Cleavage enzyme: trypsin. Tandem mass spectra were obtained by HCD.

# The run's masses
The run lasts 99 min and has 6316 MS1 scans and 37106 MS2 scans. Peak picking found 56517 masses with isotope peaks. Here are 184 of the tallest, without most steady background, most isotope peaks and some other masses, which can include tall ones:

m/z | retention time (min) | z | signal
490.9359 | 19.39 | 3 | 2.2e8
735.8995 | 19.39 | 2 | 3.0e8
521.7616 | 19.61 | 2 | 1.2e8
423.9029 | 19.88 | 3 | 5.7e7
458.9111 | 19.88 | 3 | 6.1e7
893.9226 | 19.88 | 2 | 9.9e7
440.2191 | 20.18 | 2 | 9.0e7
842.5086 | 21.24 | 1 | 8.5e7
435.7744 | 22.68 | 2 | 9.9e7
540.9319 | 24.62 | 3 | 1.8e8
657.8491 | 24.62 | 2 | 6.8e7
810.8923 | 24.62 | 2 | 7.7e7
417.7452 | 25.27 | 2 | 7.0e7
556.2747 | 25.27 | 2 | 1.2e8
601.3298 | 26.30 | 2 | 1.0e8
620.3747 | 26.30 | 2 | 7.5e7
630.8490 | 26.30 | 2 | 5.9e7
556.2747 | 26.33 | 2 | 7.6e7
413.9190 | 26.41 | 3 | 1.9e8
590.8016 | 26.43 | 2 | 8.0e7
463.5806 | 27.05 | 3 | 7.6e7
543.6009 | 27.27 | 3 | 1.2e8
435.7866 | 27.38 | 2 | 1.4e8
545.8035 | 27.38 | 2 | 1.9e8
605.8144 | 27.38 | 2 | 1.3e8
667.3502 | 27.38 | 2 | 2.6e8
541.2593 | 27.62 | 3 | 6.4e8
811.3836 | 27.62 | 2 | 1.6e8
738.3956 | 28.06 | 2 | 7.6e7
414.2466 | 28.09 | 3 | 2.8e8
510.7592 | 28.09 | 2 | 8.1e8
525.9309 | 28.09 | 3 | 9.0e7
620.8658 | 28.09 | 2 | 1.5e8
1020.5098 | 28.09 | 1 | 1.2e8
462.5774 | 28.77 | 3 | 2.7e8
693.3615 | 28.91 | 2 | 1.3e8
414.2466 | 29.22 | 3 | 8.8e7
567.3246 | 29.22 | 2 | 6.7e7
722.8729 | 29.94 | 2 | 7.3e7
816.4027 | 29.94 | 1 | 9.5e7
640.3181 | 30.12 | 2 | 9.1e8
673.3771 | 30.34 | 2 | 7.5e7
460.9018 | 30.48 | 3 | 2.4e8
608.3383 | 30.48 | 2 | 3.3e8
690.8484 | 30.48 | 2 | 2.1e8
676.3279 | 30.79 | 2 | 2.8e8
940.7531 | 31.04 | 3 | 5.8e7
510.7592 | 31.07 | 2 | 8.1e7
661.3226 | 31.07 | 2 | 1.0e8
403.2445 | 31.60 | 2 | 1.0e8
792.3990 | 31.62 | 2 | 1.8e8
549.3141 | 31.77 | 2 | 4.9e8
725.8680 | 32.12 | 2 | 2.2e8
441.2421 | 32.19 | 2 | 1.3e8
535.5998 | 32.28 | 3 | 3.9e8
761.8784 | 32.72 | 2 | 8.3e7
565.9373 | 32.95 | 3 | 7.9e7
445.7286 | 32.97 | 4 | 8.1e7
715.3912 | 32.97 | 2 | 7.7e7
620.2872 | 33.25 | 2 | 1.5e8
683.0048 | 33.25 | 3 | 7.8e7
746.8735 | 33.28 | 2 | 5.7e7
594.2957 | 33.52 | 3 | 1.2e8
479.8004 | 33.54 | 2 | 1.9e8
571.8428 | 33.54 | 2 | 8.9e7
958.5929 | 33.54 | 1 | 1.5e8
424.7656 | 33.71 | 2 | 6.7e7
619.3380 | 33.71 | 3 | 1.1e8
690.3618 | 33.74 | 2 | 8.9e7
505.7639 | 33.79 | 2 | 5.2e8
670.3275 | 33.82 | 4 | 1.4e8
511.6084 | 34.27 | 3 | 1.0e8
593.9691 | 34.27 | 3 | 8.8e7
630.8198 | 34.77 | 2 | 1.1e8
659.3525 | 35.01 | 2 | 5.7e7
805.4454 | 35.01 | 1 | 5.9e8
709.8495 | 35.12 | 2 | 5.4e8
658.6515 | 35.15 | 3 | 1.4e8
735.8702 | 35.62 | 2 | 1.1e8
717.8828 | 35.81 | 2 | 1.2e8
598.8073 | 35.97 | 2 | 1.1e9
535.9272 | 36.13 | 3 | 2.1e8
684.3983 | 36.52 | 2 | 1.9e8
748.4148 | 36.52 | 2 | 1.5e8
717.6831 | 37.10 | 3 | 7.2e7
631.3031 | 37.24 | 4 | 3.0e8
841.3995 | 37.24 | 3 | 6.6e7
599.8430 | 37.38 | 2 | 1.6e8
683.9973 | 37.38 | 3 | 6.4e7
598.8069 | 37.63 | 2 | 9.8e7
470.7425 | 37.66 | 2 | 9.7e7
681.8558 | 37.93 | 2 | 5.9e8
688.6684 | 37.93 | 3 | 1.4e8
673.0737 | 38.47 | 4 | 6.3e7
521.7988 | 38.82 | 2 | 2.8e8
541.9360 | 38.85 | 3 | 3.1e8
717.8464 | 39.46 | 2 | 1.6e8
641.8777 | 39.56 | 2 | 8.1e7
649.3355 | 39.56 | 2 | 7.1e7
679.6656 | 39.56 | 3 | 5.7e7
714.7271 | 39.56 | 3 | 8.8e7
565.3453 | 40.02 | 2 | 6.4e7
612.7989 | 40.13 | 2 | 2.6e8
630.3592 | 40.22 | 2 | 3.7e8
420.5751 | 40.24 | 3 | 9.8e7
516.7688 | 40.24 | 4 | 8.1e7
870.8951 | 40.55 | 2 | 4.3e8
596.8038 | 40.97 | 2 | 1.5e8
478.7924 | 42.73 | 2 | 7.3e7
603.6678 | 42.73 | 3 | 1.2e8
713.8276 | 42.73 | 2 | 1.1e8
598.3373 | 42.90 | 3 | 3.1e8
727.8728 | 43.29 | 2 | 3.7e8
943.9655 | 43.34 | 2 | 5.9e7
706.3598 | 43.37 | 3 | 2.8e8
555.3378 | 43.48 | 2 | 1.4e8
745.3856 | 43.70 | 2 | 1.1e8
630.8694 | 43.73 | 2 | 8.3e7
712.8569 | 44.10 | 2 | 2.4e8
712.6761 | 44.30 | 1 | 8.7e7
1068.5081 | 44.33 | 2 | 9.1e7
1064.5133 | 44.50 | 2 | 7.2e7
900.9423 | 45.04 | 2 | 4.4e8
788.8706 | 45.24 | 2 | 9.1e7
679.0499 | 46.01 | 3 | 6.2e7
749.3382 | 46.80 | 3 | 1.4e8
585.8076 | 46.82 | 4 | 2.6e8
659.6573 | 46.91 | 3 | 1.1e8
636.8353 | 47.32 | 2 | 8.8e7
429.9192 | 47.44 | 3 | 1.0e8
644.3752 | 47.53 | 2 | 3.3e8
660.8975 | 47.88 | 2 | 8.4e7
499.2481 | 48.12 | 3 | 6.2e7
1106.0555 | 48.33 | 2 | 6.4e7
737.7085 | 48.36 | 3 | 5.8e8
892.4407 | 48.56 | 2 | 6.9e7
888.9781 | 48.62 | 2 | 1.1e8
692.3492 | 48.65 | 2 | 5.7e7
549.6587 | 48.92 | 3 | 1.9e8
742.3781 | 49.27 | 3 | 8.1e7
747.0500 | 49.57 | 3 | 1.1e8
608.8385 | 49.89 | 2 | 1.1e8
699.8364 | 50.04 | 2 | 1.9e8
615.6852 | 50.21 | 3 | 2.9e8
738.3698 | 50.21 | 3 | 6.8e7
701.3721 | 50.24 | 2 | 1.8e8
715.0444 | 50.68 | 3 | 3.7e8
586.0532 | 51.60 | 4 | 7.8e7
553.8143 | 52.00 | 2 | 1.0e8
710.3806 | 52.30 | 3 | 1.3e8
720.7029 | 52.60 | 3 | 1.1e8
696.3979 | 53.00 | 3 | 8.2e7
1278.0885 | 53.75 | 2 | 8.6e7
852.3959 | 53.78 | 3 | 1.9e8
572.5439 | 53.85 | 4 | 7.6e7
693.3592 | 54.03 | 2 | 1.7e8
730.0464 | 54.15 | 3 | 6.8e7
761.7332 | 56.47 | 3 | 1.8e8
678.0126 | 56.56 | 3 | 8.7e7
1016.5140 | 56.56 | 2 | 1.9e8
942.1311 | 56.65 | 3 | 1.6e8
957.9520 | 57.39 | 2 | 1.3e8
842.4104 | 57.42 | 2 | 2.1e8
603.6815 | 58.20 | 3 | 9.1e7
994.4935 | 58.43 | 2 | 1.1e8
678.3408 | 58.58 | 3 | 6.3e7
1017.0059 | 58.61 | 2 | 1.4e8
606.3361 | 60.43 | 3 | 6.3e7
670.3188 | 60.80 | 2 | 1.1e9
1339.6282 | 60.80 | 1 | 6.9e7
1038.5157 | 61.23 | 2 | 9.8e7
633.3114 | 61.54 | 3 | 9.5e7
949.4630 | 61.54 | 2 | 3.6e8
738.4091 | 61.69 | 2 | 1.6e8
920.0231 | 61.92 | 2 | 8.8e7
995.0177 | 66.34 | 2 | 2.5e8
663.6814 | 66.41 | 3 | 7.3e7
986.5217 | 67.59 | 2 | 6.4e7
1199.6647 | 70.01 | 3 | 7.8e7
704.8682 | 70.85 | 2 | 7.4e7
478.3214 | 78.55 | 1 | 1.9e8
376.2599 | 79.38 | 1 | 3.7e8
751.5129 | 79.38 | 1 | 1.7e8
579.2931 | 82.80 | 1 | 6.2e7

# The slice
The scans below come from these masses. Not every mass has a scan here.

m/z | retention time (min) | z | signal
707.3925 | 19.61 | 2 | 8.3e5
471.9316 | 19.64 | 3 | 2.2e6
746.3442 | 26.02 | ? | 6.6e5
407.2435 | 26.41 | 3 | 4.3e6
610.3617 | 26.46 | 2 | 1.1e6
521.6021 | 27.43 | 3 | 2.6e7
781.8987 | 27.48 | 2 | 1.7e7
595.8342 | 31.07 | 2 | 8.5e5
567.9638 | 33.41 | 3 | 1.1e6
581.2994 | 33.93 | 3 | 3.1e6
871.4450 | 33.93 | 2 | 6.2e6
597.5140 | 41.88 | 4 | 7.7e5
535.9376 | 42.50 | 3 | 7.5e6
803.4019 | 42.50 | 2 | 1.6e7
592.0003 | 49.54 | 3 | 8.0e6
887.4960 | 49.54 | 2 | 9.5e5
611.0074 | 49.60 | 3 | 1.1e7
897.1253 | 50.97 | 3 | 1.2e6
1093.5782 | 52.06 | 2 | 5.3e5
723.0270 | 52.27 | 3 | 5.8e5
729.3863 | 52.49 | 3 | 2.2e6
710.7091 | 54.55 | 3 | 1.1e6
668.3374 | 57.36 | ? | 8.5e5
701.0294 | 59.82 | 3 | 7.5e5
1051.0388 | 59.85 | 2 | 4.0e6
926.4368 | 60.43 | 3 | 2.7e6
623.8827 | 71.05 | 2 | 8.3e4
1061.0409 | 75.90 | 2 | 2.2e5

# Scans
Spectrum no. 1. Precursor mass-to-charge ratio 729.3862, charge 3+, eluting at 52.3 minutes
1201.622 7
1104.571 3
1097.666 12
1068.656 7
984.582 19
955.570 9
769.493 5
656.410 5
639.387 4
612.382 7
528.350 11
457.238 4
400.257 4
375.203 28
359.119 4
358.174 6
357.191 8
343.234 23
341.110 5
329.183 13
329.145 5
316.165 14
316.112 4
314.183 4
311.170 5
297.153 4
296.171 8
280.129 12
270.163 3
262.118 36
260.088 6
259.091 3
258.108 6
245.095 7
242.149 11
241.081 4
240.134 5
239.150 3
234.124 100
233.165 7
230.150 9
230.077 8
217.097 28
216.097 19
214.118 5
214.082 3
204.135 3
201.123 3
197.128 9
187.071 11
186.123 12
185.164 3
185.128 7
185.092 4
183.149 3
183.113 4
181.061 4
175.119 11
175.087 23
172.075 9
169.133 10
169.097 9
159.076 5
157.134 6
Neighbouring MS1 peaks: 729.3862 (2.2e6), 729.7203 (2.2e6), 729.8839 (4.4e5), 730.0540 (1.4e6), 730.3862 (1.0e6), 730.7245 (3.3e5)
Peptide call: NFLAGEEDNVISQIQK(+57.02)PVK, 25%; or NFLAGEEDNVISQIQKPVK(+57.02), 15%; or anything else, 60%
What each peak is, taking the likeliest candidate: {"157.13": "internal LA-CO", "159.08": "internal GE-CO", "169.13": "internal PV-CO", "183.11": "internal IS-H2O", "185.13": "internal LA", "186.12": "internal NV-CO", "187.07": "internal GE", "197.13": "internal PV", "201.12": "internal IS", "214.12": "internal NV", "216.10": "internal SQ", "230.08": "internal DN", "234.12": "a2+", "241.08": "internal EE-H2O", "242.15": "internal QI", "245.10": "b2-NH3+", "258.11": "internal AGE", "259.09": "internal EE", "262.12": "b2+", "311.17": "internal ISQ-H2O", "314.18": "internal QK(+57.02)", "316.11": "internal GEE", "329.15": "internal DNV", "329.18": "internal ISQ", "341.11": "internal EDN-H2O", "343.23": "y3+", "357.19": "b3-H2O+", "358.17": "b3-NH3+", "359.12": "internal EDN", "375.20": "b3+", "457.24": "internal SQIQ", "528.35": "y4+", "639.39": "y5-NH3+", "656.41": "y5+", "769.49": "y6+", "984.58": "y8+", "1097.67": "y9+"}

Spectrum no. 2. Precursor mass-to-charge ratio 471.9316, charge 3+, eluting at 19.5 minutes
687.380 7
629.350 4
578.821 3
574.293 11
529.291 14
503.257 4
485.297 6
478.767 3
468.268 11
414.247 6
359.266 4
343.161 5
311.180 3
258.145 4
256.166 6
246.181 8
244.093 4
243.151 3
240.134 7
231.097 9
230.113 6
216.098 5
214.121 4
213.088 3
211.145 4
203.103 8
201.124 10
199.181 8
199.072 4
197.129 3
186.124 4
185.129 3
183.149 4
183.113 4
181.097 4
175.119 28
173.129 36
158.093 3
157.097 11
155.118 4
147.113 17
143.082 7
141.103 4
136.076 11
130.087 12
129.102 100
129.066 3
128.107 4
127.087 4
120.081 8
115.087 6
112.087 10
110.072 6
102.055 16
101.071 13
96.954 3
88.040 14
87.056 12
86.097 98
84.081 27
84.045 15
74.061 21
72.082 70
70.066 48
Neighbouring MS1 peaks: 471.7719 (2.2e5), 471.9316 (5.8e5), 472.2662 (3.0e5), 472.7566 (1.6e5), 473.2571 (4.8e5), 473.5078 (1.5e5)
Peptide call: GVTVTETQLPGRR, 99%
What each peak is: {"70.07": "imm P", "72.08": "imm V", "74.06": "imm T", "84.05": "imm E-H2O", "86.10": "imm L/I", "101.07": "imm Q", "102.06": "imm E", "112.09": "imm R-NH3", "129.10": "a2+", "157.10": "b2+", "158.09": "y1-NH3+", "173.13": "internal VT-CO", "175.12": "y1+", "183.11": "internal VT-H2O", "183.15": "internal LP-CO", "201.12": "internal VT", "203.10": "internal TE-CO", "211.15": "internal LP", "213.09": "internal TE-H2O", "230.11": "internal TQ", "231.10": "internal TE", "240.13": "b3-H2O+", "243.15": "y4++", "258.15": "b3+", "414.25": "y7++", "468.27": "y4-NH3+", "478.77": "y8++", "485.30": "y4+", "529.29": "y9++", "578.82": "y10++", "629.35": "y11++"}

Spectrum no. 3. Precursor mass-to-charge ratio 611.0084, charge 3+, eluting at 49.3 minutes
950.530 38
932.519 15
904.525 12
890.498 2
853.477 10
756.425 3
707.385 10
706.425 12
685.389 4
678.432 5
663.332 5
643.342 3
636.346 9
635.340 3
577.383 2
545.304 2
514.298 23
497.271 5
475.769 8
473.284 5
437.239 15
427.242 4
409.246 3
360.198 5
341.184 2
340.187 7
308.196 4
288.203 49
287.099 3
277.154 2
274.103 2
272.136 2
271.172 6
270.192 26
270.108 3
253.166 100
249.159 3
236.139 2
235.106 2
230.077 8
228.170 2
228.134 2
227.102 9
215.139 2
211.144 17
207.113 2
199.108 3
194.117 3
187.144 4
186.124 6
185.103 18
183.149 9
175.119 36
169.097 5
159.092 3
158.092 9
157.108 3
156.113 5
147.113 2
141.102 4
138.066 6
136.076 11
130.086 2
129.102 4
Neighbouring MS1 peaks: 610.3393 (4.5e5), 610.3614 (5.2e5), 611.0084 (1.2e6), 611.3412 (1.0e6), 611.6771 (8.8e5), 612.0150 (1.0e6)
Peptide call: (+57.02)-GDTIKLPAGTIAYLANR, 50%; or GDTIK(+57.02)LPAGTIAYLANR, 20%; or GD(+57.02)TIKLPAGTIAYLANR, 5%; or anything else, 25%
What each peak is, taking the likeliest candidate: {"136.08": "imm Y", "157.11": "y1-H2O+", "158.09": "y1-NH3+", "175.12": "y1+", "230.08": "b2+", "272.14": "y2-NH3+", "360.20": "y3+", "427.24": "b8++", "473.28": "y4+", "497.27": "b10-H2O++", "636.35": "y5+", "685.39": "b6+", "707.39": "y6+", "853.48": "b8+"}

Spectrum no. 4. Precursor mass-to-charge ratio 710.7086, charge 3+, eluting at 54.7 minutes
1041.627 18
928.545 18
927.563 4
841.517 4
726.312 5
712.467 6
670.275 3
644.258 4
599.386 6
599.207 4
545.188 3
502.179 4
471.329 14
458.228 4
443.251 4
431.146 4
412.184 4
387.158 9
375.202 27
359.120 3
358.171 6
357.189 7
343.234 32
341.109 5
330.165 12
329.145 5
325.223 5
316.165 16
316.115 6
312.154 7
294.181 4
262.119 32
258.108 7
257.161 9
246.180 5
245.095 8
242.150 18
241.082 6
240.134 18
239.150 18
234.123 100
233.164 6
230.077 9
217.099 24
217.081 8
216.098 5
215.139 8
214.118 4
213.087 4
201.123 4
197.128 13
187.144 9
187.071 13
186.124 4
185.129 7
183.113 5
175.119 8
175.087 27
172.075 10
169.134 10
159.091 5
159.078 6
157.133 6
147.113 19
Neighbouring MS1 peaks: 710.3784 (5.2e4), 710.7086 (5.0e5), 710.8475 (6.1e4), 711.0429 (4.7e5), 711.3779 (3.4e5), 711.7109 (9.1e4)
Peptide call: NFLAGEEDNVISQ(+0.98)IQKPVK, 98%
What each peak is: {"147.11": "y1+", "157.13": "internal LA-CO", "159.08": "internal GE-CO", "169.13": "internal PV-CO", "183.11": "internal IS-H2O", "185.13": "internal LA", "186.12": "internal NV-CO", "187.07": "internal GE", "197.13": "internal PV", "201.12": "internal IS", "214.12": "internal NV", "217.08": "internal SQ(+0.98)", "230.08": "internal DN", "234.12": "a2+", "242.15": "internal IQ", "245.10": "b2-NH3+", "246.18": "y2+", "257.16": "internal QK", "258.11": "internal AGE", "262.12": "b2+", "312.15": "internal ISQ(+0.98)-H2O", "316.12": "internal GEE", "325.22": "y3-H2O+", "329.15": "internal DNV", "330.17": "internal ISQ(+0.98)", "341.11": "internal EDN-H2O", "343.23": "y3+", "357.19": "b3-H2O+", "359.12": "internal EDN", "375.20": "b3+", "443.25": "internal ISQ(+0.98)I", "471.33": "y4+", "599.39": "y5+", "712.47": "y6+", "841.52": "y7+", "928.55": "y8+", "1041.63": "y9+"}

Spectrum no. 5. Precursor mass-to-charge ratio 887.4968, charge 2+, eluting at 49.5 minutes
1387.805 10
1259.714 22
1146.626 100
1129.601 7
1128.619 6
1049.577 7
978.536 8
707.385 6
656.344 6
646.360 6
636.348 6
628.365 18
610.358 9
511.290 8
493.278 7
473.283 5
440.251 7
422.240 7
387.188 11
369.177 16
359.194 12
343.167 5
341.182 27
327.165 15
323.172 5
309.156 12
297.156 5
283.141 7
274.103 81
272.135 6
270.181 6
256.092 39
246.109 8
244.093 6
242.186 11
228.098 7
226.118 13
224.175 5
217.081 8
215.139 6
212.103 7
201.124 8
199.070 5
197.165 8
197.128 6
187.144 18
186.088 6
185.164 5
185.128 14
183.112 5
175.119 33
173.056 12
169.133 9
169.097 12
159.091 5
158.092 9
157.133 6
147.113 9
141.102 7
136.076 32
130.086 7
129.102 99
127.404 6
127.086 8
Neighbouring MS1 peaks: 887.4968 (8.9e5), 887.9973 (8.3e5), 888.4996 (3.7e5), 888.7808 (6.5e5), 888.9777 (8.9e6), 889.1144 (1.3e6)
Peptide call: GDTIKLPAGTIAYLANR, 99%
What each peak is: {"136.08": "imm Y", "141.10": "internal PA-CO", "157.13": "internal IA-CO", "158.09": "y1-NH3+", "169.10": "internal PA", "173.06": "b2+", "175.12": "y1+", "185.13": "internal IA", "186.09": "internal AN", "187.14": "internal TI-CO", "197.13": "internal TI-H2O", "199.07": "internal DT-H2O", "215.14": "internal TI", "217.08": "internal DT", "226.12": "internal PAG", "242.19": "internal IK", "246.11": "a3+", "256.09": "b3-H2O+", "272.14": "y2-NH3+", "274.10": "b3+", "327.17": "internal PAGT", "359.19": "a4+", "369.18": "b4-H2O+", "387.19": "b4+", "440.25": "internal PAGTI", "473.28": "y4+", "511.29": "internal PAGTIA", "610.36": "b6-H2O+", "628.37": "b6+", "636.35": "y5+", "707.39": "y6+", "978.54": "y9+", "1049.58": "y10+", "1128.62": "y11-H2O+", "1129.60": "y11-NH3+", "1146.63": "y11+", "1259.71": "y12+", "1387.81": "y13+"}

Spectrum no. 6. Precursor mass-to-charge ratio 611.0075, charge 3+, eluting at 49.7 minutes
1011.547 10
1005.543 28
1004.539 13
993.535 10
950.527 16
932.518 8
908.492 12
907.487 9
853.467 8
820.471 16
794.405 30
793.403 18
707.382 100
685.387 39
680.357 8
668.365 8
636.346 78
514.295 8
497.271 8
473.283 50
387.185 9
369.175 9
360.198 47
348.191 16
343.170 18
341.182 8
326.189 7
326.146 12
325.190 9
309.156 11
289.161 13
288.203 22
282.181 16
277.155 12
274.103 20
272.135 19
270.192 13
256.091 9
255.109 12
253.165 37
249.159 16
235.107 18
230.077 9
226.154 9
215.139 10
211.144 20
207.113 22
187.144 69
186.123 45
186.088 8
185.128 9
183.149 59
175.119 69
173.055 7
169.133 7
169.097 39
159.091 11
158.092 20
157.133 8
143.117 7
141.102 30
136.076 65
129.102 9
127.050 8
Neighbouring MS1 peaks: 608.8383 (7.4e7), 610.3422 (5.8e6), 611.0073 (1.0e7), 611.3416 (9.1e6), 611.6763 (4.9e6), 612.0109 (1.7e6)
Relative to scan 5, this peptide measures about 57.02 Da heavier. Shared peaks include scan 5's b2+, b3+, b4+, y1+, y4+, y5+ and y6+. Shifted by that mass: scan 5's b6+ to 685.39.
Peptide call: GDTIK(+57.02)LPAGTIAYLANR, 70%; or anything else, 30%
What each peak is: {"136.08": "imm Y", "141.10": "internal PA-CO", "157.13": "internal IA-CO", "158.09": "y1-NH3+", "169.10": "internal PA", "173.06": "b2+", "175.12": "y1+", "183.15": "internal LP-CO", "185.13": "internal IA", "186.09": "internal AN", "187.14": "internal TI-CO", "207.11": "internal AY-CO", "211.14": "internal LP", "215.14": "internal TI", "235.11": "internal AY", "249.16": "internal YL-CO", "256.09": "b3-H2O+", "272.14": "y2-NH3+", "274.10": "b3+", "277.16": "internal YL", "282.18": "internal LPA", "289.16": "y2+", "343.17": "y3-NH3+", "348.19": "internal IAY", "360.20": "y3+", "369.18": "b4-H2O+", "387.19": "b4+", "473.28": "y4+", "497.27": "b10-H2O++", "636.35": "y5+", "668.37": "b6-NH3+", "685.39": "b6+", "707.38": "y6+", "820.47": "y7+", "993.54": "b10-H2O+", "1011.55": "b10+"}

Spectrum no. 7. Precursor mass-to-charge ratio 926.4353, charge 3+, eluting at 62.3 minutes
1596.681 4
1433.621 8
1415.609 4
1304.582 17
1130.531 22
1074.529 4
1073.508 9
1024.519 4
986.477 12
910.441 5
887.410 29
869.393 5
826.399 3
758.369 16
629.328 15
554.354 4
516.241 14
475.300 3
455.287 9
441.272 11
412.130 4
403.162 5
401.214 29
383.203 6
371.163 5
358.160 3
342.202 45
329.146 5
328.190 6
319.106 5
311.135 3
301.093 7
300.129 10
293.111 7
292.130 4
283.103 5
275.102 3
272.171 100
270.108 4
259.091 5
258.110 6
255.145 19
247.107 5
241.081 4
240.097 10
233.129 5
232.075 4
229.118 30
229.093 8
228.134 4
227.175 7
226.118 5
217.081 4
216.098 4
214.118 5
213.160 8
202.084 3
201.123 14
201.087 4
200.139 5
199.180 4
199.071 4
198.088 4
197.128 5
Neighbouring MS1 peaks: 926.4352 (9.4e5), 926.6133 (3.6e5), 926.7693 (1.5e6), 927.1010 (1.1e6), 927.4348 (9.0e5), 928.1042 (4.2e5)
Peptide call: IDILVNNAAEQYEC(+71.04)GSVEEIDEPR, 90%
What each peak is: {"199.18": "internal IL-CO", "201.09": "internal AE", "201.12": "a2+", "213.16": "internal LV", "214.12": "internal VN", "227.18": "internal IL", "229.09": "internal NN", "229.12": "b2+", "232.08": "internal C(+71.04)G", "240.10": "internal EQ-H2O", "241.08": "internal EE-H2O", "255.15": "y2-NH3+", "258.11": "internal EQ", "259.09": "internal EE", "272.17": "y2+", "275.10": "internal YE-H2O", "292.13": "internal QY", "293.11": "internal YE", "300.13": "internal NNA", "311.14": "internal AEQ-H2O", "319.11": "internal C(+71.04)GS", "329.15": "internal AEQ", "342.20": "b3+", "358.16": "internal VEE", "383.20": "y3-H2O+", "401.21": "y3+", "441.27": "internal DILV", "455.29": "b4+", "516.24": "y4+", "554.35": "b5+", "629.33": "y5+", "758.37": "y6+", "869.39": "y7-H2O+", "887.41": "y7+", "986.48": "y8+", "1073.51": "y9+", "1130.53": "y10+", "1304.58": "y11+", "1415.61": "y12-H2O+", "1433.62": "y12+", "1596.68": "y13+"}

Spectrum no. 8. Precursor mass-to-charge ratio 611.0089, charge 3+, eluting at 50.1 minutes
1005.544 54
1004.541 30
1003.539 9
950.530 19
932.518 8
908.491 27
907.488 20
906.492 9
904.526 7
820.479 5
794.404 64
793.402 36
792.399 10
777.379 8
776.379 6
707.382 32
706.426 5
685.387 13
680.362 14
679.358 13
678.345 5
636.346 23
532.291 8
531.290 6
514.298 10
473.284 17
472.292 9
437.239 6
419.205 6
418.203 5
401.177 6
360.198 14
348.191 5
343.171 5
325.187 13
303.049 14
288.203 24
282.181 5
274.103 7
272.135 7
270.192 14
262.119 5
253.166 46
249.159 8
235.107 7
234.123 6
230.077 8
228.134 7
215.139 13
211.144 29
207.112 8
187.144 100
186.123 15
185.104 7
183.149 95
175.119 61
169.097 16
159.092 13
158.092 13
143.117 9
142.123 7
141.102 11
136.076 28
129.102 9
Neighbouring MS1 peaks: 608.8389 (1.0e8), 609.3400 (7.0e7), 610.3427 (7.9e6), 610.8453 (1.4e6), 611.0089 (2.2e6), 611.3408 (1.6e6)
Peptide call: (+57.02)-GDTIKLPAGTIAYLANR, 45%; or GDTIK(+57.02)LPAGTIAYLANR, 20%; or anything else, 35%
What each peak is, taking the likeliest candidate: {"136.08": "imm Y", "158.09": "y1-NH3+", "175.12": "y1+", "230.08": "b2+", "272.14": "y2-NH3+", "282.18": "internal LPA", "343.17": "y3-NH3+", "348.19": "internal IAY", "360.20": "y3+", "473.28": "y4+", "636.35": "y5+", "685.39": "b6+", "707.38": "y6+"}

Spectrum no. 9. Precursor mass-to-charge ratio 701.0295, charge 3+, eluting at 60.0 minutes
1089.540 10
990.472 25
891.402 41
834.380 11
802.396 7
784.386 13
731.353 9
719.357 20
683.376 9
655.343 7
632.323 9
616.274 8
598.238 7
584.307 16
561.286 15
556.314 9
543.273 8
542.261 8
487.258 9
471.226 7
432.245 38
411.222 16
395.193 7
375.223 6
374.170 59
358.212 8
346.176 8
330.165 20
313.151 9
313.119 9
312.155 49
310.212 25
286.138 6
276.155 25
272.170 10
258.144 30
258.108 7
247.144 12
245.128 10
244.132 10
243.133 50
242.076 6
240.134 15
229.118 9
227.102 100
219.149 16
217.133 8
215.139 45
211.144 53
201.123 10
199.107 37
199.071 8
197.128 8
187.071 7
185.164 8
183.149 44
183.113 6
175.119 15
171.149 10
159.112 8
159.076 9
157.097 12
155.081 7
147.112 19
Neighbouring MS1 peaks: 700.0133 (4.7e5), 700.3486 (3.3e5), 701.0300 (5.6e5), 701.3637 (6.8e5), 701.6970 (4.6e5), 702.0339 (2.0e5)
Peptide call: IESVPEFPLVVGDSAEGVEK, 99%
What each peak is: {"147.11": "y1+", "157.10": "internal VG", "159.08": "internal SA", "183.15": "internal PL-CO", "187.07": "internal EG", "197.13": "internal VP", "199.11": "internal PE-CO", "201.12": "internal VE-CO", "211.14": "internal PL", "215.14": "a2+", "217.13": "internal FP-CO", "227.10": "internal PE", "229.12": "internal VE", "243.13": "b2+", "245.13": "internal FP", "258.11": "internal AEG", "258.14": "y2-H2O+", "276.16": "y2+", "286.14": "internal EGV", "310.21": "internal PLV", "312.16": "b3-H2O+", "330.17": "b3+", "358.21": "internal FPL", "374.17": "internal PEF", "375.22": "y3+", "411.22": "b4-H2O+", "432.25": "y4+", "471.23": "internal PEFP", "543.27": "y5-H2O+", "561.29": "y5+", "584.31": "internal PEFPL", "632.32": "y6+", "683.38": "internal PEFPLV", "719.36": "y7+", "784.39": "b7-H2O+", "802.40": "b7+", "834.38": "y8+", "891.40": "y9+", "990.47": "y10+", "1089.54": "y11+"}

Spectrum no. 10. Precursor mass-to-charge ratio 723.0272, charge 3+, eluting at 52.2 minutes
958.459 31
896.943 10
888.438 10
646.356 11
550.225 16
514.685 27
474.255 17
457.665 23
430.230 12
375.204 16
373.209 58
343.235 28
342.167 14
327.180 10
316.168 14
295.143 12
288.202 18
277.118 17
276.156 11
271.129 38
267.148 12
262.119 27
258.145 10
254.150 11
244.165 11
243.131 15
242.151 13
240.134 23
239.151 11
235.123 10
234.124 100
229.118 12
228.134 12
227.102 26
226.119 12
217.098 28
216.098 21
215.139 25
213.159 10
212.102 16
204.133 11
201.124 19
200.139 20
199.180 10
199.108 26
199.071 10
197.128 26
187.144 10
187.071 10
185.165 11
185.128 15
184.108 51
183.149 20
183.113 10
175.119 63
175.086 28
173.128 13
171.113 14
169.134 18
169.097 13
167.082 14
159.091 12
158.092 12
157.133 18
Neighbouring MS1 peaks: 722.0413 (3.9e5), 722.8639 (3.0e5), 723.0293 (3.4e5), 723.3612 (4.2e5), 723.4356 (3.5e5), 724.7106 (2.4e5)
Peptide call: none found

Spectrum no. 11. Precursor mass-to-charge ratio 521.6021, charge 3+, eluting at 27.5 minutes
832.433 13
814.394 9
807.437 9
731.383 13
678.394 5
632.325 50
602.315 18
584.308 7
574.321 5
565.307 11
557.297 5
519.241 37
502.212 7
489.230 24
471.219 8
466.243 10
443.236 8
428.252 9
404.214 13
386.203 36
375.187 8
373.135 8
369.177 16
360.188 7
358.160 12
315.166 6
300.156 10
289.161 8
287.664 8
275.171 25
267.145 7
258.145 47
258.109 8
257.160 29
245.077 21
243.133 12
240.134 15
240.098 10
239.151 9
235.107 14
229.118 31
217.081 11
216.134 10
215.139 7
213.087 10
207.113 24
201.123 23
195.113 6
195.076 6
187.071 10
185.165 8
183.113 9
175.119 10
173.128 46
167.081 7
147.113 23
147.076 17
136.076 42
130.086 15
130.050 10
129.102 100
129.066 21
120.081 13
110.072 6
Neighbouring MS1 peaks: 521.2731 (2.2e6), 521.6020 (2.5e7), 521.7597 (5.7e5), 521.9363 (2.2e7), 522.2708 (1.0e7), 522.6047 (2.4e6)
Peptide call: SSKGELETVLDEQK, 99%
What each peak is: {"129.10": "y1-H2O+", "130.09": "y1-NH3+", "147.08": "a2+", "147.11": "y1+", "257.16": "y2-H2O+", "258.15": "y2-NH3+", "275.17": "y2+", "300.16": "internal GEL", "315.17": "internal KGE", "358.16": "internal LDE", "360.19": "b4+", "373.14": "internal DEQ", "386.20": "y3-H2O+", "404.21": "y3+", "428.25": "internal KGEL", "466.24": "b9++", "471.22": "b5-H2O+", "489.23": "b5+", "502.21": "y4-NH3+", "519.24": "y4+", "574.32": "a6+", "584.31": "b6-H2O+", "602.32": "b6+", "632.33": "y5+", "814.39": "b8-H2O+", "832.43": "y7+"}

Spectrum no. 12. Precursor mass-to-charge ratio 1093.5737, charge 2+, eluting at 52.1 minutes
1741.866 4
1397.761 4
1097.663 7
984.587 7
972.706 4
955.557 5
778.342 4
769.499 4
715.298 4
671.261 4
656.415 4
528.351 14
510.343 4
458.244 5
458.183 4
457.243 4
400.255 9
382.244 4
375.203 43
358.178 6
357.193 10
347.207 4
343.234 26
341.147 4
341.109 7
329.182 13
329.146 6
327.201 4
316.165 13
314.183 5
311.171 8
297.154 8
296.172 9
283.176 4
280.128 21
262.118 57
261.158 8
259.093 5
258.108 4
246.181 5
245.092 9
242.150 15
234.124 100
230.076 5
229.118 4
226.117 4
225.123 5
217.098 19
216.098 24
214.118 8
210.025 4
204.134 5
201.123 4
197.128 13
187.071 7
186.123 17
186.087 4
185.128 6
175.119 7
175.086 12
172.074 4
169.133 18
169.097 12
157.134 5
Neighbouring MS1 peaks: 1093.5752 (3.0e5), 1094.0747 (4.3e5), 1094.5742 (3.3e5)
Against scan 4, this peptide measures about 56.03 Da heavier. Shared peaks include scan 4's b2+ and b3+. Shifted by that mass: that scan's y8+ to 984.59, y9+ to 1097.66.
Peptide call: NFLAGEEDNVISQIQKPVK(+57.02), 50%; or NFLAGEEDNVISQIQK(+57.02)PVK, 20%; or anything else, 30%
What each peak is, taking the likeliest candidate: {"157.13": "internal LA-CO", "169.13": "internal PV-CO", "185.13": "internal LA", "186.12": "y1-H2O+", "187.07": "internal GE", "197.13": "internal PV", "201.12": "internal IS", "204.13": "y1+", "214.12": "internal NV", "216.10": "internal SQ", "230.08": "internal DN", "234.12": "a2+", "242.15": "internal QI", "245.09": "b2-NH3+", "258.11": "internal AGE", "259.09": "internal EE", "261.16": "internal FL", "262.12": "b2+", "311.17": "internal ISQ-H2O", "327.20": "internal NVI", "329.15": "internal DNV", "329.18": "internal ISQ", "347.21": "a3+", "357.19": "b3-H2O+", "358.18": "b3-NH3+", "375.20": "b3+", "382.24": "y3-H2O+", "400.26": "y3+", "457.24": "internal SQIQ", "510.34": "y4-H2O+", "528.35": "y4+", "656.42": "y5+", "769.50": "y6+", "984.59": "y8+", "1097.66": "y9+"}

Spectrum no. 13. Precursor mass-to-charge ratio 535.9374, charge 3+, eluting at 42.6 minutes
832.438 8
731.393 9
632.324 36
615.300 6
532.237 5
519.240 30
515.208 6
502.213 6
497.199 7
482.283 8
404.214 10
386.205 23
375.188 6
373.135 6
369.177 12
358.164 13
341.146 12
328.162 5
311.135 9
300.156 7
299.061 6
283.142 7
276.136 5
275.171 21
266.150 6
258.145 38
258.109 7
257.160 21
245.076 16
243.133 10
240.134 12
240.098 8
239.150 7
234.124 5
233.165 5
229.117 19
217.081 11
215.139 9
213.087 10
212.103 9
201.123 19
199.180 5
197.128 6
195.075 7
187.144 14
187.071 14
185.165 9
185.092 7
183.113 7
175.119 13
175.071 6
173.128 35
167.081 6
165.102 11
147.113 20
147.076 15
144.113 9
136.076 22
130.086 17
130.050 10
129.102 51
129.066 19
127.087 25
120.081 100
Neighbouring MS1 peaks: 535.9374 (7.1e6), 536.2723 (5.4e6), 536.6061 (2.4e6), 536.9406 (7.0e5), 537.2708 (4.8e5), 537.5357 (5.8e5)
Against scan 11, this peptide measures about 43.01 Da heavier. Recurring here: that scan's y1+, y2+, y3+, y4+, y5+ and y7+. Shifted by that mass: scan 11's b5+ to 532.24.
Peptide call: SSK(+43.01)GELETVLDEQK, 85%; or anything else, 15%
What each peak is: {"129.10": "y1-H2O+", "130.09": "y1-NH3+", "147.08": "a2+", "147.11": "y1+", "175.07": "b2+", "257.16": "y2-H2O+", "258.11": "b5-NH3++", "258.15": "y2-NH3+", "275.17": "y2+", "300.16": "internal GEL", "328.16": "b3-H2O+", "373.14": "internal DEQ", "386.21": "y3-H2O+", "404.21": "y3+", "502.21": "y4-NH3+", "515.21": "b5-NH3+", "519.24": "y4+", "532.24": "b5+", "615.30": "y5-NH3+", "632.32": "y5+", "731.39": "y6+", "832.44": "y7+"}

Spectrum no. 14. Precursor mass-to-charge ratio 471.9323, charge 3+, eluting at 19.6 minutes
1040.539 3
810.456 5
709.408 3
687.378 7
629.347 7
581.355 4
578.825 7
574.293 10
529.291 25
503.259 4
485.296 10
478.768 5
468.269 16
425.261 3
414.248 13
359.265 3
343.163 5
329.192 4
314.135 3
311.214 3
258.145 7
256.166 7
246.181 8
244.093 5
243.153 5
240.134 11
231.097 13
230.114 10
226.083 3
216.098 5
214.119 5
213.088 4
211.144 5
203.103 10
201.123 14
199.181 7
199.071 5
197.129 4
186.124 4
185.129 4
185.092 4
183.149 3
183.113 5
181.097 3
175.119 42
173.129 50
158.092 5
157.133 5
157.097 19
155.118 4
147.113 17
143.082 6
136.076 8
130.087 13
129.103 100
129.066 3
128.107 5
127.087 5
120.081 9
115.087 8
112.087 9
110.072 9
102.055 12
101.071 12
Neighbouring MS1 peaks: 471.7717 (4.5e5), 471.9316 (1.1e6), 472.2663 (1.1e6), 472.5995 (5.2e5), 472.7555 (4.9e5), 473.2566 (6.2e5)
The same precursor as scan 2 and at about the same time. The peaks in common include that scan's y1+, y4+, y4++, y7++, y8++, y9++, y10++ and y11++.
Peptide call: GVTVTETQLPGRR, 99%
What each peak is: {"101.07": "imm Q", "102.06": "imm E", "112.09": "imm R-NH3", "129.10": "a2+", "157.10": "b2+", "158.09": "y1-NH3+", "173.13": "internal VT-CO", "175.12": "y1+", "183.11": "internal VT-H2O", "183.15": "internal LP-CO", "201.12": "internal VT", "203.10": "internal TE-CO", "211.14": "internal LP", "213.09": "internal TE-H2O", "230.11": "internal TQ", "231.10": "internal TE", "240.13": "b3-H2O+", "243.15": "y4++", "258.15": "b3+", "414.25": "y7++", "468.27": "y4-NH3+", "478.77": "y8++", "485.30": "y4+", "529.29": "y9++", "578.83": "y10++", "581.36": "y5-NH3+", "629.35": "y11++", "709.41": "y6-NH3+", "810.46": "y7-NH3+"}

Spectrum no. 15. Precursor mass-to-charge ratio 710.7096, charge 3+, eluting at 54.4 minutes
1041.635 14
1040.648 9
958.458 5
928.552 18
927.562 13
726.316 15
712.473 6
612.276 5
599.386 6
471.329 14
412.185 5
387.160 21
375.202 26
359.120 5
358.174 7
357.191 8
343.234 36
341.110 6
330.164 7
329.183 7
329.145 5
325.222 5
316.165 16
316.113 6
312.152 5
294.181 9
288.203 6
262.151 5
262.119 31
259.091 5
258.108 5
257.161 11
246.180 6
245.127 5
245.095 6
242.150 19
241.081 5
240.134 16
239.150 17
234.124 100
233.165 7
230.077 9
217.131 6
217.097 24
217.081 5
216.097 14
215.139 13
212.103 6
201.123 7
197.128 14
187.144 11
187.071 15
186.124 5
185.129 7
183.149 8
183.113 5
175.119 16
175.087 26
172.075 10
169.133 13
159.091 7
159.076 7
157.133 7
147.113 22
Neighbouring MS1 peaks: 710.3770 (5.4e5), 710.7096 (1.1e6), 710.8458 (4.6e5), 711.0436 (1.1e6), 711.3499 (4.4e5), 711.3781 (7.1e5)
The same precursor as scan 4 and at about the same time. A modification may sit on another residue here, which would move the fragments between the two sites. The peaks in common include scan 4's b2+, b3+, y1+, y2+, y3+, y4+, y5+ and y6+.
Peptide call: NFLAGEEDN(+0.98)VISQIQKPVK, 50%; or NFLAGEEDNVISQIQKPVK as its M+1 isotope, 25%; or NFLAGEEDNVISQ(+0.98)IQKPVK, 15%
What each peak is, taking the likeliest candidate: {"147.11": "y1+", "234.12": "a2+", "242.15": "internal LAG", "245.10": "b2-NH3+", "246.18": "y2+", "258.11": "internal AGE", "262.12": "b2+", "316.11": "internal GEE", "325.22": "y3-H2O+", "329.18": "internal ISQ", "343.23": "y3+", "357.19": "b3-H2O+", "358.17": "b3-NH3+", "375.20": "b3+", "471.33": "y4+", "599.39": "y5+", "712.47": "y6+", "927.56": "y8+", "1040.65": "y9+"}

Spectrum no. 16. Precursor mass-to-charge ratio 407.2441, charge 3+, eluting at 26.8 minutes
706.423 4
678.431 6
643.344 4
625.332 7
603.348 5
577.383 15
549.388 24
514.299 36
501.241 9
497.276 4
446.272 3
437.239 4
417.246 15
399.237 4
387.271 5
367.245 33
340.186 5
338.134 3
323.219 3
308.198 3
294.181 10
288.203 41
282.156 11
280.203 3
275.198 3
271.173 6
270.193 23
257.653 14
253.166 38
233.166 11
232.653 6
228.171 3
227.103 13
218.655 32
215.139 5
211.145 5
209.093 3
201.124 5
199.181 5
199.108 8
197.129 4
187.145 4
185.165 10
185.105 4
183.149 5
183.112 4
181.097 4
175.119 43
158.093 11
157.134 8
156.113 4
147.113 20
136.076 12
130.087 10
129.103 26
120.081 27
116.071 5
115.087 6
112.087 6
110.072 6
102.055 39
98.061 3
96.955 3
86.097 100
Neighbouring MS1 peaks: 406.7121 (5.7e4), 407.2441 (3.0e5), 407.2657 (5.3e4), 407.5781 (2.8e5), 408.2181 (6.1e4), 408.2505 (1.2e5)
Peptide call: IRPPLEPEIR, 99%
What each peak is: {"86.10": "imm L/I", "102.06": "imm E", "112.09": "imm R-NH3", "158.09": "y1-NH3+", "175.12": "y1+", "183.15": "internal PL-CO", "199.11": "internal EP-CO", "209.09": "internal EP-H2O", "211.15": "internal PL", "227.10": "internal EP", "232.65": "b4++", "253.17": "b2-NH3+", "257.65": "y4++", "270.19": "b2+", "271.17": "y2-NH3+", "288.20": "y2+", "308.20": "internal PPL", "340.19": "internal PLE", "367.25": "b3+", "399.24": "y3-H2O+", "417.25": "y3+", "437.24": "internal PPLE", "497.28": "y4-NH3+", "514.30": "y4+", "549.39": "a5+", "577.38": "b5+", "625.33": "y5-H2O+", "643.34": "y5+", "678.43": "a6+", "706.42": "b6+"}

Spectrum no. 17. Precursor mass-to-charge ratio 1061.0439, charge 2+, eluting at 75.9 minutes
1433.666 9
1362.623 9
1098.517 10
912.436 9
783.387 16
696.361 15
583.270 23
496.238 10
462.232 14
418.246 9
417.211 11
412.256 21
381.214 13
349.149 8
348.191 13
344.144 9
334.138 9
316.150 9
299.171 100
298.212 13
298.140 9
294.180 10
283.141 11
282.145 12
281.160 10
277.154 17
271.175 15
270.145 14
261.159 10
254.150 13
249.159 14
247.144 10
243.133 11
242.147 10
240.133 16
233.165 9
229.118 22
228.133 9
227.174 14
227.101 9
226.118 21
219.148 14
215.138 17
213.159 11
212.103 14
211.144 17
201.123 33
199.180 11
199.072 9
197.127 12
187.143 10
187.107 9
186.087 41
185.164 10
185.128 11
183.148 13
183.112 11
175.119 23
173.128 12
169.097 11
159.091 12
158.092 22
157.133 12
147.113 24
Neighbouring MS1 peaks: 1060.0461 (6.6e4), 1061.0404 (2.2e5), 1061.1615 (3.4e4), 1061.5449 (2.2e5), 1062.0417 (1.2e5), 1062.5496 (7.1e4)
Peptide call: NALLYLAYTSVESLSDSFK, 99%
What each peak is: {"147.11": "y1+", "157.13": "internal AL-CO", "158.09": "a2+", "169.10": "internal SV-H2O", "173.13": "internal SL-CO", "183.11": "internal SL-H2O", "185.13": "internal AL", "186.09": "b2+", "187.11": "internal SV", "199.18": "internal LL-CO", "201.12": "internal SL", "227.17": "internal LL", "229.12": "internal VE", "271.18": "a3+", "277.15": "y2-NH3+", "281.16": "b3-H2O+", "282.15": "b3-NH3+", "294.18": "y2+", "298.14": "internal SVE-H2O", "298.21": "internal ALL", "299.17": "b3+", "316.15": "internal SVE", "348.19": "internal YLA", "381.21": "y3+", "412.26": "b4+", "496.24": "y4+", "583.27": "y5+", "696.36": "y6+", "783.39": "y7+", "912.44": "y8+", "1098.52": "y10+", "1362.62": "y12+", "1433.67": "y13+"}

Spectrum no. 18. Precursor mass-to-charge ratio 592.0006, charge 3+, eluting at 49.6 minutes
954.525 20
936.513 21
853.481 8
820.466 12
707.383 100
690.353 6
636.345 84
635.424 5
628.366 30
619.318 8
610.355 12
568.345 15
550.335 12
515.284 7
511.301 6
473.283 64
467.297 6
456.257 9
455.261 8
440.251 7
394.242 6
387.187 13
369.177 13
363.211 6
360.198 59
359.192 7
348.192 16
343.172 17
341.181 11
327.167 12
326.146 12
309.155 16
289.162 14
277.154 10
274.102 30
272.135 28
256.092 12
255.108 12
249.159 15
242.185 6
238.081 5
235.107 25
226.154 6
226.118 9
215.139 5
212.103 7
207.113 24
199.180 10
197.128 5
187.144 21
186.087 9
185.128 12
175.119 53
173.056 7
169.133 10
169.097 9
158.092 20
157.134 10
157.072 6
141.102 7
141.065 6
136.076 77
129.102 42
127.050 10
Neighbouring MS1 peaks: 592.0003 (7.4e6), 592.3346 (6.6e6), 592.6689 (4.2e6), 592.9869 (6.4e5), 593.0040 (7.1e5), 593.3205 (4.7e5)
The same neutral mass as scan 5, at another charge and at about the same time. Recurring here: scan 5's b2+, b3+, b4+, b6+, y1+, y4+, y5+ and y6+.
Peptide call: GDTIKLPAGTIAYLANR, 99%
What each peak is: {"136.08": "imm Y", "141.10": "internal PA-CO", "157.13": "internal IA-CO", "158.09": "y1-NH3+", "169.10": "internal PA", "173.06": "b2+", "175.12": "y1+", "185.13": "internal IA", "186.09": "internal AN", "187.14": "internal TI-CO", "197.13": "internal TI-H2O", "207.11": "internal AY-CO", "215.14": "internal TI", "226.12": "internal PAG", "235.11": "internal AY", "242.19": "internal IK", "249.16": "internal YL-CO", "256.09": "b3-H2O+", "272.14": "y2-NH3+", "274.10": "b3+", "277.15": "internal YL", "289.16": "y2+", "327.17": "internal PAGT", "343.17": "y3-NH3+", "348.19": "internal IAY", "359.19": "a4+", "360.20": "y3+", "363.21": "b7++", "369.18": "b4-H2O+", "387.19": "b4+", "440.25": "internal PAGTI", "456.26": "y4-NH3+", "473.28": "y4+", "515.28": "b5+", "610.36": "b6-H2O+", "619.32": "y5-NH3+", "628.37": "b6+", "636.35": "y5+", "690.35": "y6-NH3+", "707.38": "y6+", "820.47": "y7+", "853.48": "b9+", "936.51": "b10-H2O+", "954.53": "b10+"}

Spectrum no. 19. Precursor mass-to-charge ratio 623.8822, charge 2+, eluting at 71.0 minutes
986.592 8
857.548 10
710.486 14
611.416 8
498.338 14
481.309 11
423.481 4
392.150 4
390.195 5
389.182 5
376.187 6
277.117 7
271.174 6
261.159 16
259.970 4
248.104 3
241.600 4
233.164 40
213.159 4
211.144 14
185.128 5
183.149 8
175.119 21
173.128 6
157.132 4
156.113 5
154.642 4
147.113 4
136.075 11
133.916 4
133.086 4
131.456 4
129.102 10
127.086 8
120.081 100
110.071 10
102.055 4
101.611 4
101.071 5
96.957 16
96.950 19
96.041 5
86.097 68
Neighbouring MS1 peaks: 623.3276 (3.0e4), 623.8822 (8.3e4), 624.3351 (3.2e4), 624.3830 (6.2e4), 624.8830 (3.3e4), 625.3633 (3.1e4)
Peptide call: FLEFVLPLIR, 99%
What each peak is: {"86.10": "imm L/I", "102.06": "imm E", "120.08": "imm F", "175.12": "y1+", "183.15": "internal LP-CO", "211.14": "internal LP", "213.16": "internal VL", "233.16": "a2+", "261.16": "b2+", "271.17": "y2-NH3+", "277.12": "internal EF", "390.20": "b3+", "481.31": "y4-NH3+", "498.34": "y4+", "611.42": "y5+", "710.49": "y6+", "857.55": "y7+", "986.59": "y8+"}

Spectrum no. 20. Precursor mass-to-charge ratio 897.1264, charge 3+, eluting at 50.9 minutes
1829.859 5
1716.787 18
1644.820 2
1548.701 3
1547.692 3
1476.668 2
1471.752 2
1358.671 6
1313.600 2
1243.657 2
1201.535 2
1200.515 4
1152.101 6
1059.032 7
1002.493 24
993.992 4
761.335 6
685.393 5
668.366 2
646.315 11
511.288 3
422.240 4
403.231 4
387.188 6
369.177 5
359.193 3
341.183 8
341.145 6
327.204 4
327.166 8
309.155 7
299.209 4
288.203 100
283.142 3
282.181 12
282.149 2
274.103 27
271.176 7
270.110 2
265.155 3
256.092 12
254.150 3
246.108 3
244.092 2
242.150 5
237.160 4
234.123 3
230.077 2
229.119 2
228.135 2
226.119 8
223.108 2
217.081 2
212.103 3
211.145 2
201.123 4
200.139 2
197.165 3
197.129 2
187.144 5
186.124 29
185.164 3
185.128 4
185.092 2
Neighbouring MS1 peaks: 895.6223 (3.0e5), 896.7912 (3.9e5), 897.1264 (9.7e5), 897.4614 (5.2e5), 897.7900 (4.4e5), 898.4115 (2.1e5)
Peptide call: GDTIKLPVGTIAYLVN(+0.98)RDDDEDLR, 55%; or anything else, 45%
What each peak is: {"246.11": "a3+", "254.15": "internal PVG", "256.09": "b3-H2O+", "271.18": "y2-NH3+", "274.10": "b3+", "288.20": "y2+", "359.19": "a4+", "369.18": "b4-H2O+", "387.19": "b4+", "403.23": "y3+", "1152.10": "y20++"}

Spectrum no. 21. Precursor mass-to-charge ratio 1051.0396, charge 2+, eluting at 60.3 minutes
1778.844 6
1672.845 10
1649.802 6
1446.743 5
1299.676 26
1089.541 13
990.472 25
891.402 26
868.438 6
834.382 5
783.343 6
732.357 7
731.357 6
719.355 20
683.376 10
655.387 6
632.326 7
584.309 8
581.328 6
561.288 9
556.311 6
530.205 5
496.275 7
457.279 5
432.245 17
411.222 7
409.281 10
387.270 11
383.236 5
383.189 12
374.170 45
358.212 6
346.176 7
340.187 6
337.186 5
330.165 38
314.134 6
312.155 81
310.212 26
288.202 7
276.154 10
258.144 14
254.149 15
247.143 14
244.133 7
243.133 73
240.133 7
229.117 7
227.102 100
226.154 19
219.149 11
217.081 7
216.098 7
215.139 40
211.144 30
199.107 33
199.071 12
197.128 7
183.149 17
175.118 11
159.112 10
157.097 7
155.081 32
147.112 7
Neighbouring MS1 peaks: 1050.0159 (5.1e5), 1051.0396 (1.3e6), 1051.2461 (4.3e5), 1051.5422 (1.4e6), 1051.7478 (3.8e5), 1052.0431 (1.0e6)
Same neutral mass as scan 9, in a different charge state and at about the same time. Shared peaks include that scan's y4+, y5+, y6+, y7+, y8+, y9+, y10+ and y11+.
Peptide call: IESVPEFPLVVGDSAEGVEK, 99%
What each peak is: {"147.11": "y1+", "157.10": "internal VG", "183.15": "internal PL-CO", "197.13": "internal VP", "199.07": "internal ES-H2O", "199.11": "internal PE-CO", "211.14": "internal PL", "215.14": "a2+", "217.08": "internal ES", "227.10": "internal PE", "229.12": "internal VE", "243.13": "b2+", "258.14": "y2-H2O+", "276.15": "y2+", "310.21": "internal PLV", "312.16": "b3-H2O+", "330.17": "b3+", "358.21": "internal FPL", "374.17": "internal PEF", "409.28": "internal PLVV", "411.22": "b4-H2O+", "432.25": "y4+", "457.28": "internal FPLV", "561.29": "y5+", "581.33": "internal PLVVGD", "584.31": "internal PEFPL", "632.33": "y6+", "683.38": "internal PEFPLV", "719.36": "y7+", "834.38": "y8+", "891.40": "y9+", "990.47": "y10+", "1089.54": "y11+", "1299.68": "y13+", "1446.74": "y14+", "1672.85": "y16+"}

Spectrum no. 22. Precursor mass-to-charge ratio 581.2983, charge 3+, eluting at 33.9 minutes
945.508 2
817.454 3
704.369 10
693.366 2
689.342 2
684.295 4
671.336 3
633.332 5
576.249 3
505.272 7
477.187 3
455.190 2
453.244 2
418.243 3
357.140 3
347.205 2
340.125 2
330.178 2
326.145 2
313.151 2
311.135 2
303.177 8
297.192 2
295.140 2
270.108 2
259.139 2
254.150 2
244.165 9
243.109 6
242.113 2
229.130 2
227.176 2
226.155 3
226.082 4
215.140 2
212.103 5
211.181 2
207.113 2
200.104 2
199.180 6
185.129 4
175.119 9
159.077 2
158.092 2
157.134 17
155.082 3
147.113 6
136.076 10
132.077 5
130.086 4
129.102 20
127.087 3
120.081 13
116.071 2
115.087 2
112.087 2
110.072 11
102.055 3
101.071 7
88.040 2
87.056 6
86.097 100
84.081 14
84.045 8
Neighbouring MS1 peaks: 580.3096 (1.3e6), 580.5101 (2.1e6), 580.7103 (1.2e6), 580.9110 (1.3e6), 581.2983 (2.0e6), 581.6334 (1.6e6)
Peptide call: NQTEPGGLGAIAQSAATR, 99%
What each peak is: {"84.05": "imm E-H2O", "86.10": "imm L/I", "87.06": "a1+", "101.07": "imm Q", "102.06": "imm E", "112.09": "imm R-NH3", "127.09": "internal PG-CO", "155.08": "internal PG", "157.13": "internal AI-CO", "158.09": "y1-NH3+", "159.08": "internal SA", "175.12": "y1+", "185.13": "internal AI", "200.10": "internal AQ", "212.10": "internal PGG", "226.08": "b2-NH3+", "243.11": "b2+", "259.14": "y2-NH3+", "326.15": "b3-H2O+", "330.18": "y3-NH3+", "347.21": "y3+", "418.24": "y4+", "453.24": "internal PGGLGA", "455.19": "b4-H2O+", "505.27": "y5+", "633.33": "y6+", "684.30": "b7+", "704.37": "y7+", "817.45": "y8+", "945.51": "y10+"}

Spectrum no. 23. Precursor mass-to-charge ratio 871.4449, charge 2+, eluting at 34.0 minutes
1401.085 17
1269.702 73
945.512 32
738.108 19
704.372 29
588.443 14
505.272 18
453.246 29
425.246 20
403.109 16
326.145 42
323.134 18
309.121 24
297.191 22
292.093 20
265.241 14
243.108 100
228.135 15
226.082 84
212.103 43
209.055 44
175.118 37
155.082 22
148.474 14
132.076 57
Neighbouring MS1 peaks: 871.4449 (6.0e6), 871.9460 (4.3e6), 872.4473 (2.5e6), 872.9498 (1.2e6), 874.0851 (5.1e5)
The same neutral mass as scan 22, in a different charge state and at about the same time. Recurring here: that scan's b2+, y1+, y5+, y7+ and y10+.
Peptide call: NQTEPGGLGAIAQSAATR, 90%
What each peak is: {"155.08": "internal PG", "175.12": "y1+", "212.10": "internal PGG", "226.08": "b2-NH3+", "228.14": "internal GGL", "243.11": "b2+", "326.15": "b3-H2O+", "453.25": "internal PGGLGA", "505.27": "y5+", "704.37": "y7+", "945.51": "y10+", "1269.70": "y14+"}

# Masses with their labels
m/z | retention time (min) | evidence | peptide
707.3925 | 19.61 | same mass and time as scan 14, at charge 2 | GVTVTETQLPGRR
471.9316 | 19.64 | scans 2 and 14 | GVTVTETQLPGRR
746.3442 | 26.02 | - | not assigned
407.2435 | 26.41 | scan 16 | IRPPLEPEIR
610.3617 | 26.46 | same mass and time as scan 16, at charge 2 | IRPPLEPEIR
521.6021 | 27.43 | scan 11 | SSKGELETVLDEQK
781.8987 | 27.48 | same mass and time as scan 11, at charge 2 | SSKGELETVLDEQK
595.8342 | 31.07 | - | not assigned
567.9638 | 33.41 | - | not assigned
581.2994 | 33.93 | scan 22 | NQTEPGGLGAIAQSAATR
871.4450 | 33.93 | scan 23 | NQTEPGGLGAIAQSAATR
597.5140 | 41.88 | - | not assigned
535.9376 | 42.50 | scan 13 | SSK(+43.01)GELETVLDEQK
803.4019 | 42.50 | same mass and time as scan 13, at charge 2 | SSK(+43.01)GELETVLDEQK
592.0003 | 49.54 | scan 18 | GDTIKLPAGTIAYLANR
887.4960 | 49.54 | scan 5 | GDTIKLPAGTIAYLANR
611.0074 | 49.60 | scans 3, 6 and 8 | GDTIK(+57.02)LPAGTIAYLANR (uncertain)
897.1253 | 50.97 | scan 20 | GDTIKLPVGTIAYLVN(+0.98)RDDDEDLR (uncertain)
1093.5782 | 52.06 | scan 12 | NFLAGEEDNVISQIQKPVK(+57.02) (uncertain)
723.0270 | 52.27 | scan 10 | not assigned
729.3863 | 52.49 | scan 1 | NFLAGEEDNVISQIQK(+57.02)PVK (only a guess)
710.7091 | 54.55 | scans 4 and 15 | NFLAGEEDNVISQ(+0.98)IQKPVK
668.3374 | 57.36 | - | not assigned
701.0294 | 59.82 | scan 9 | IESVPEFPLVVGDSAEGVEK
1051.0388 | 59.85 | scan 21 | IESVPEFPLVVGDSAEGVEK
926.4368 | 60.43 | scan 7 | IDILVNNAAEQYEC(+71.04)GSVEEIDEPR
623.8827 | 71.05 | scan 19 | FLEFVLPLIR
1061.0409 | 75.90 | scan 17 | NALLYLAYTSVESLSDSFK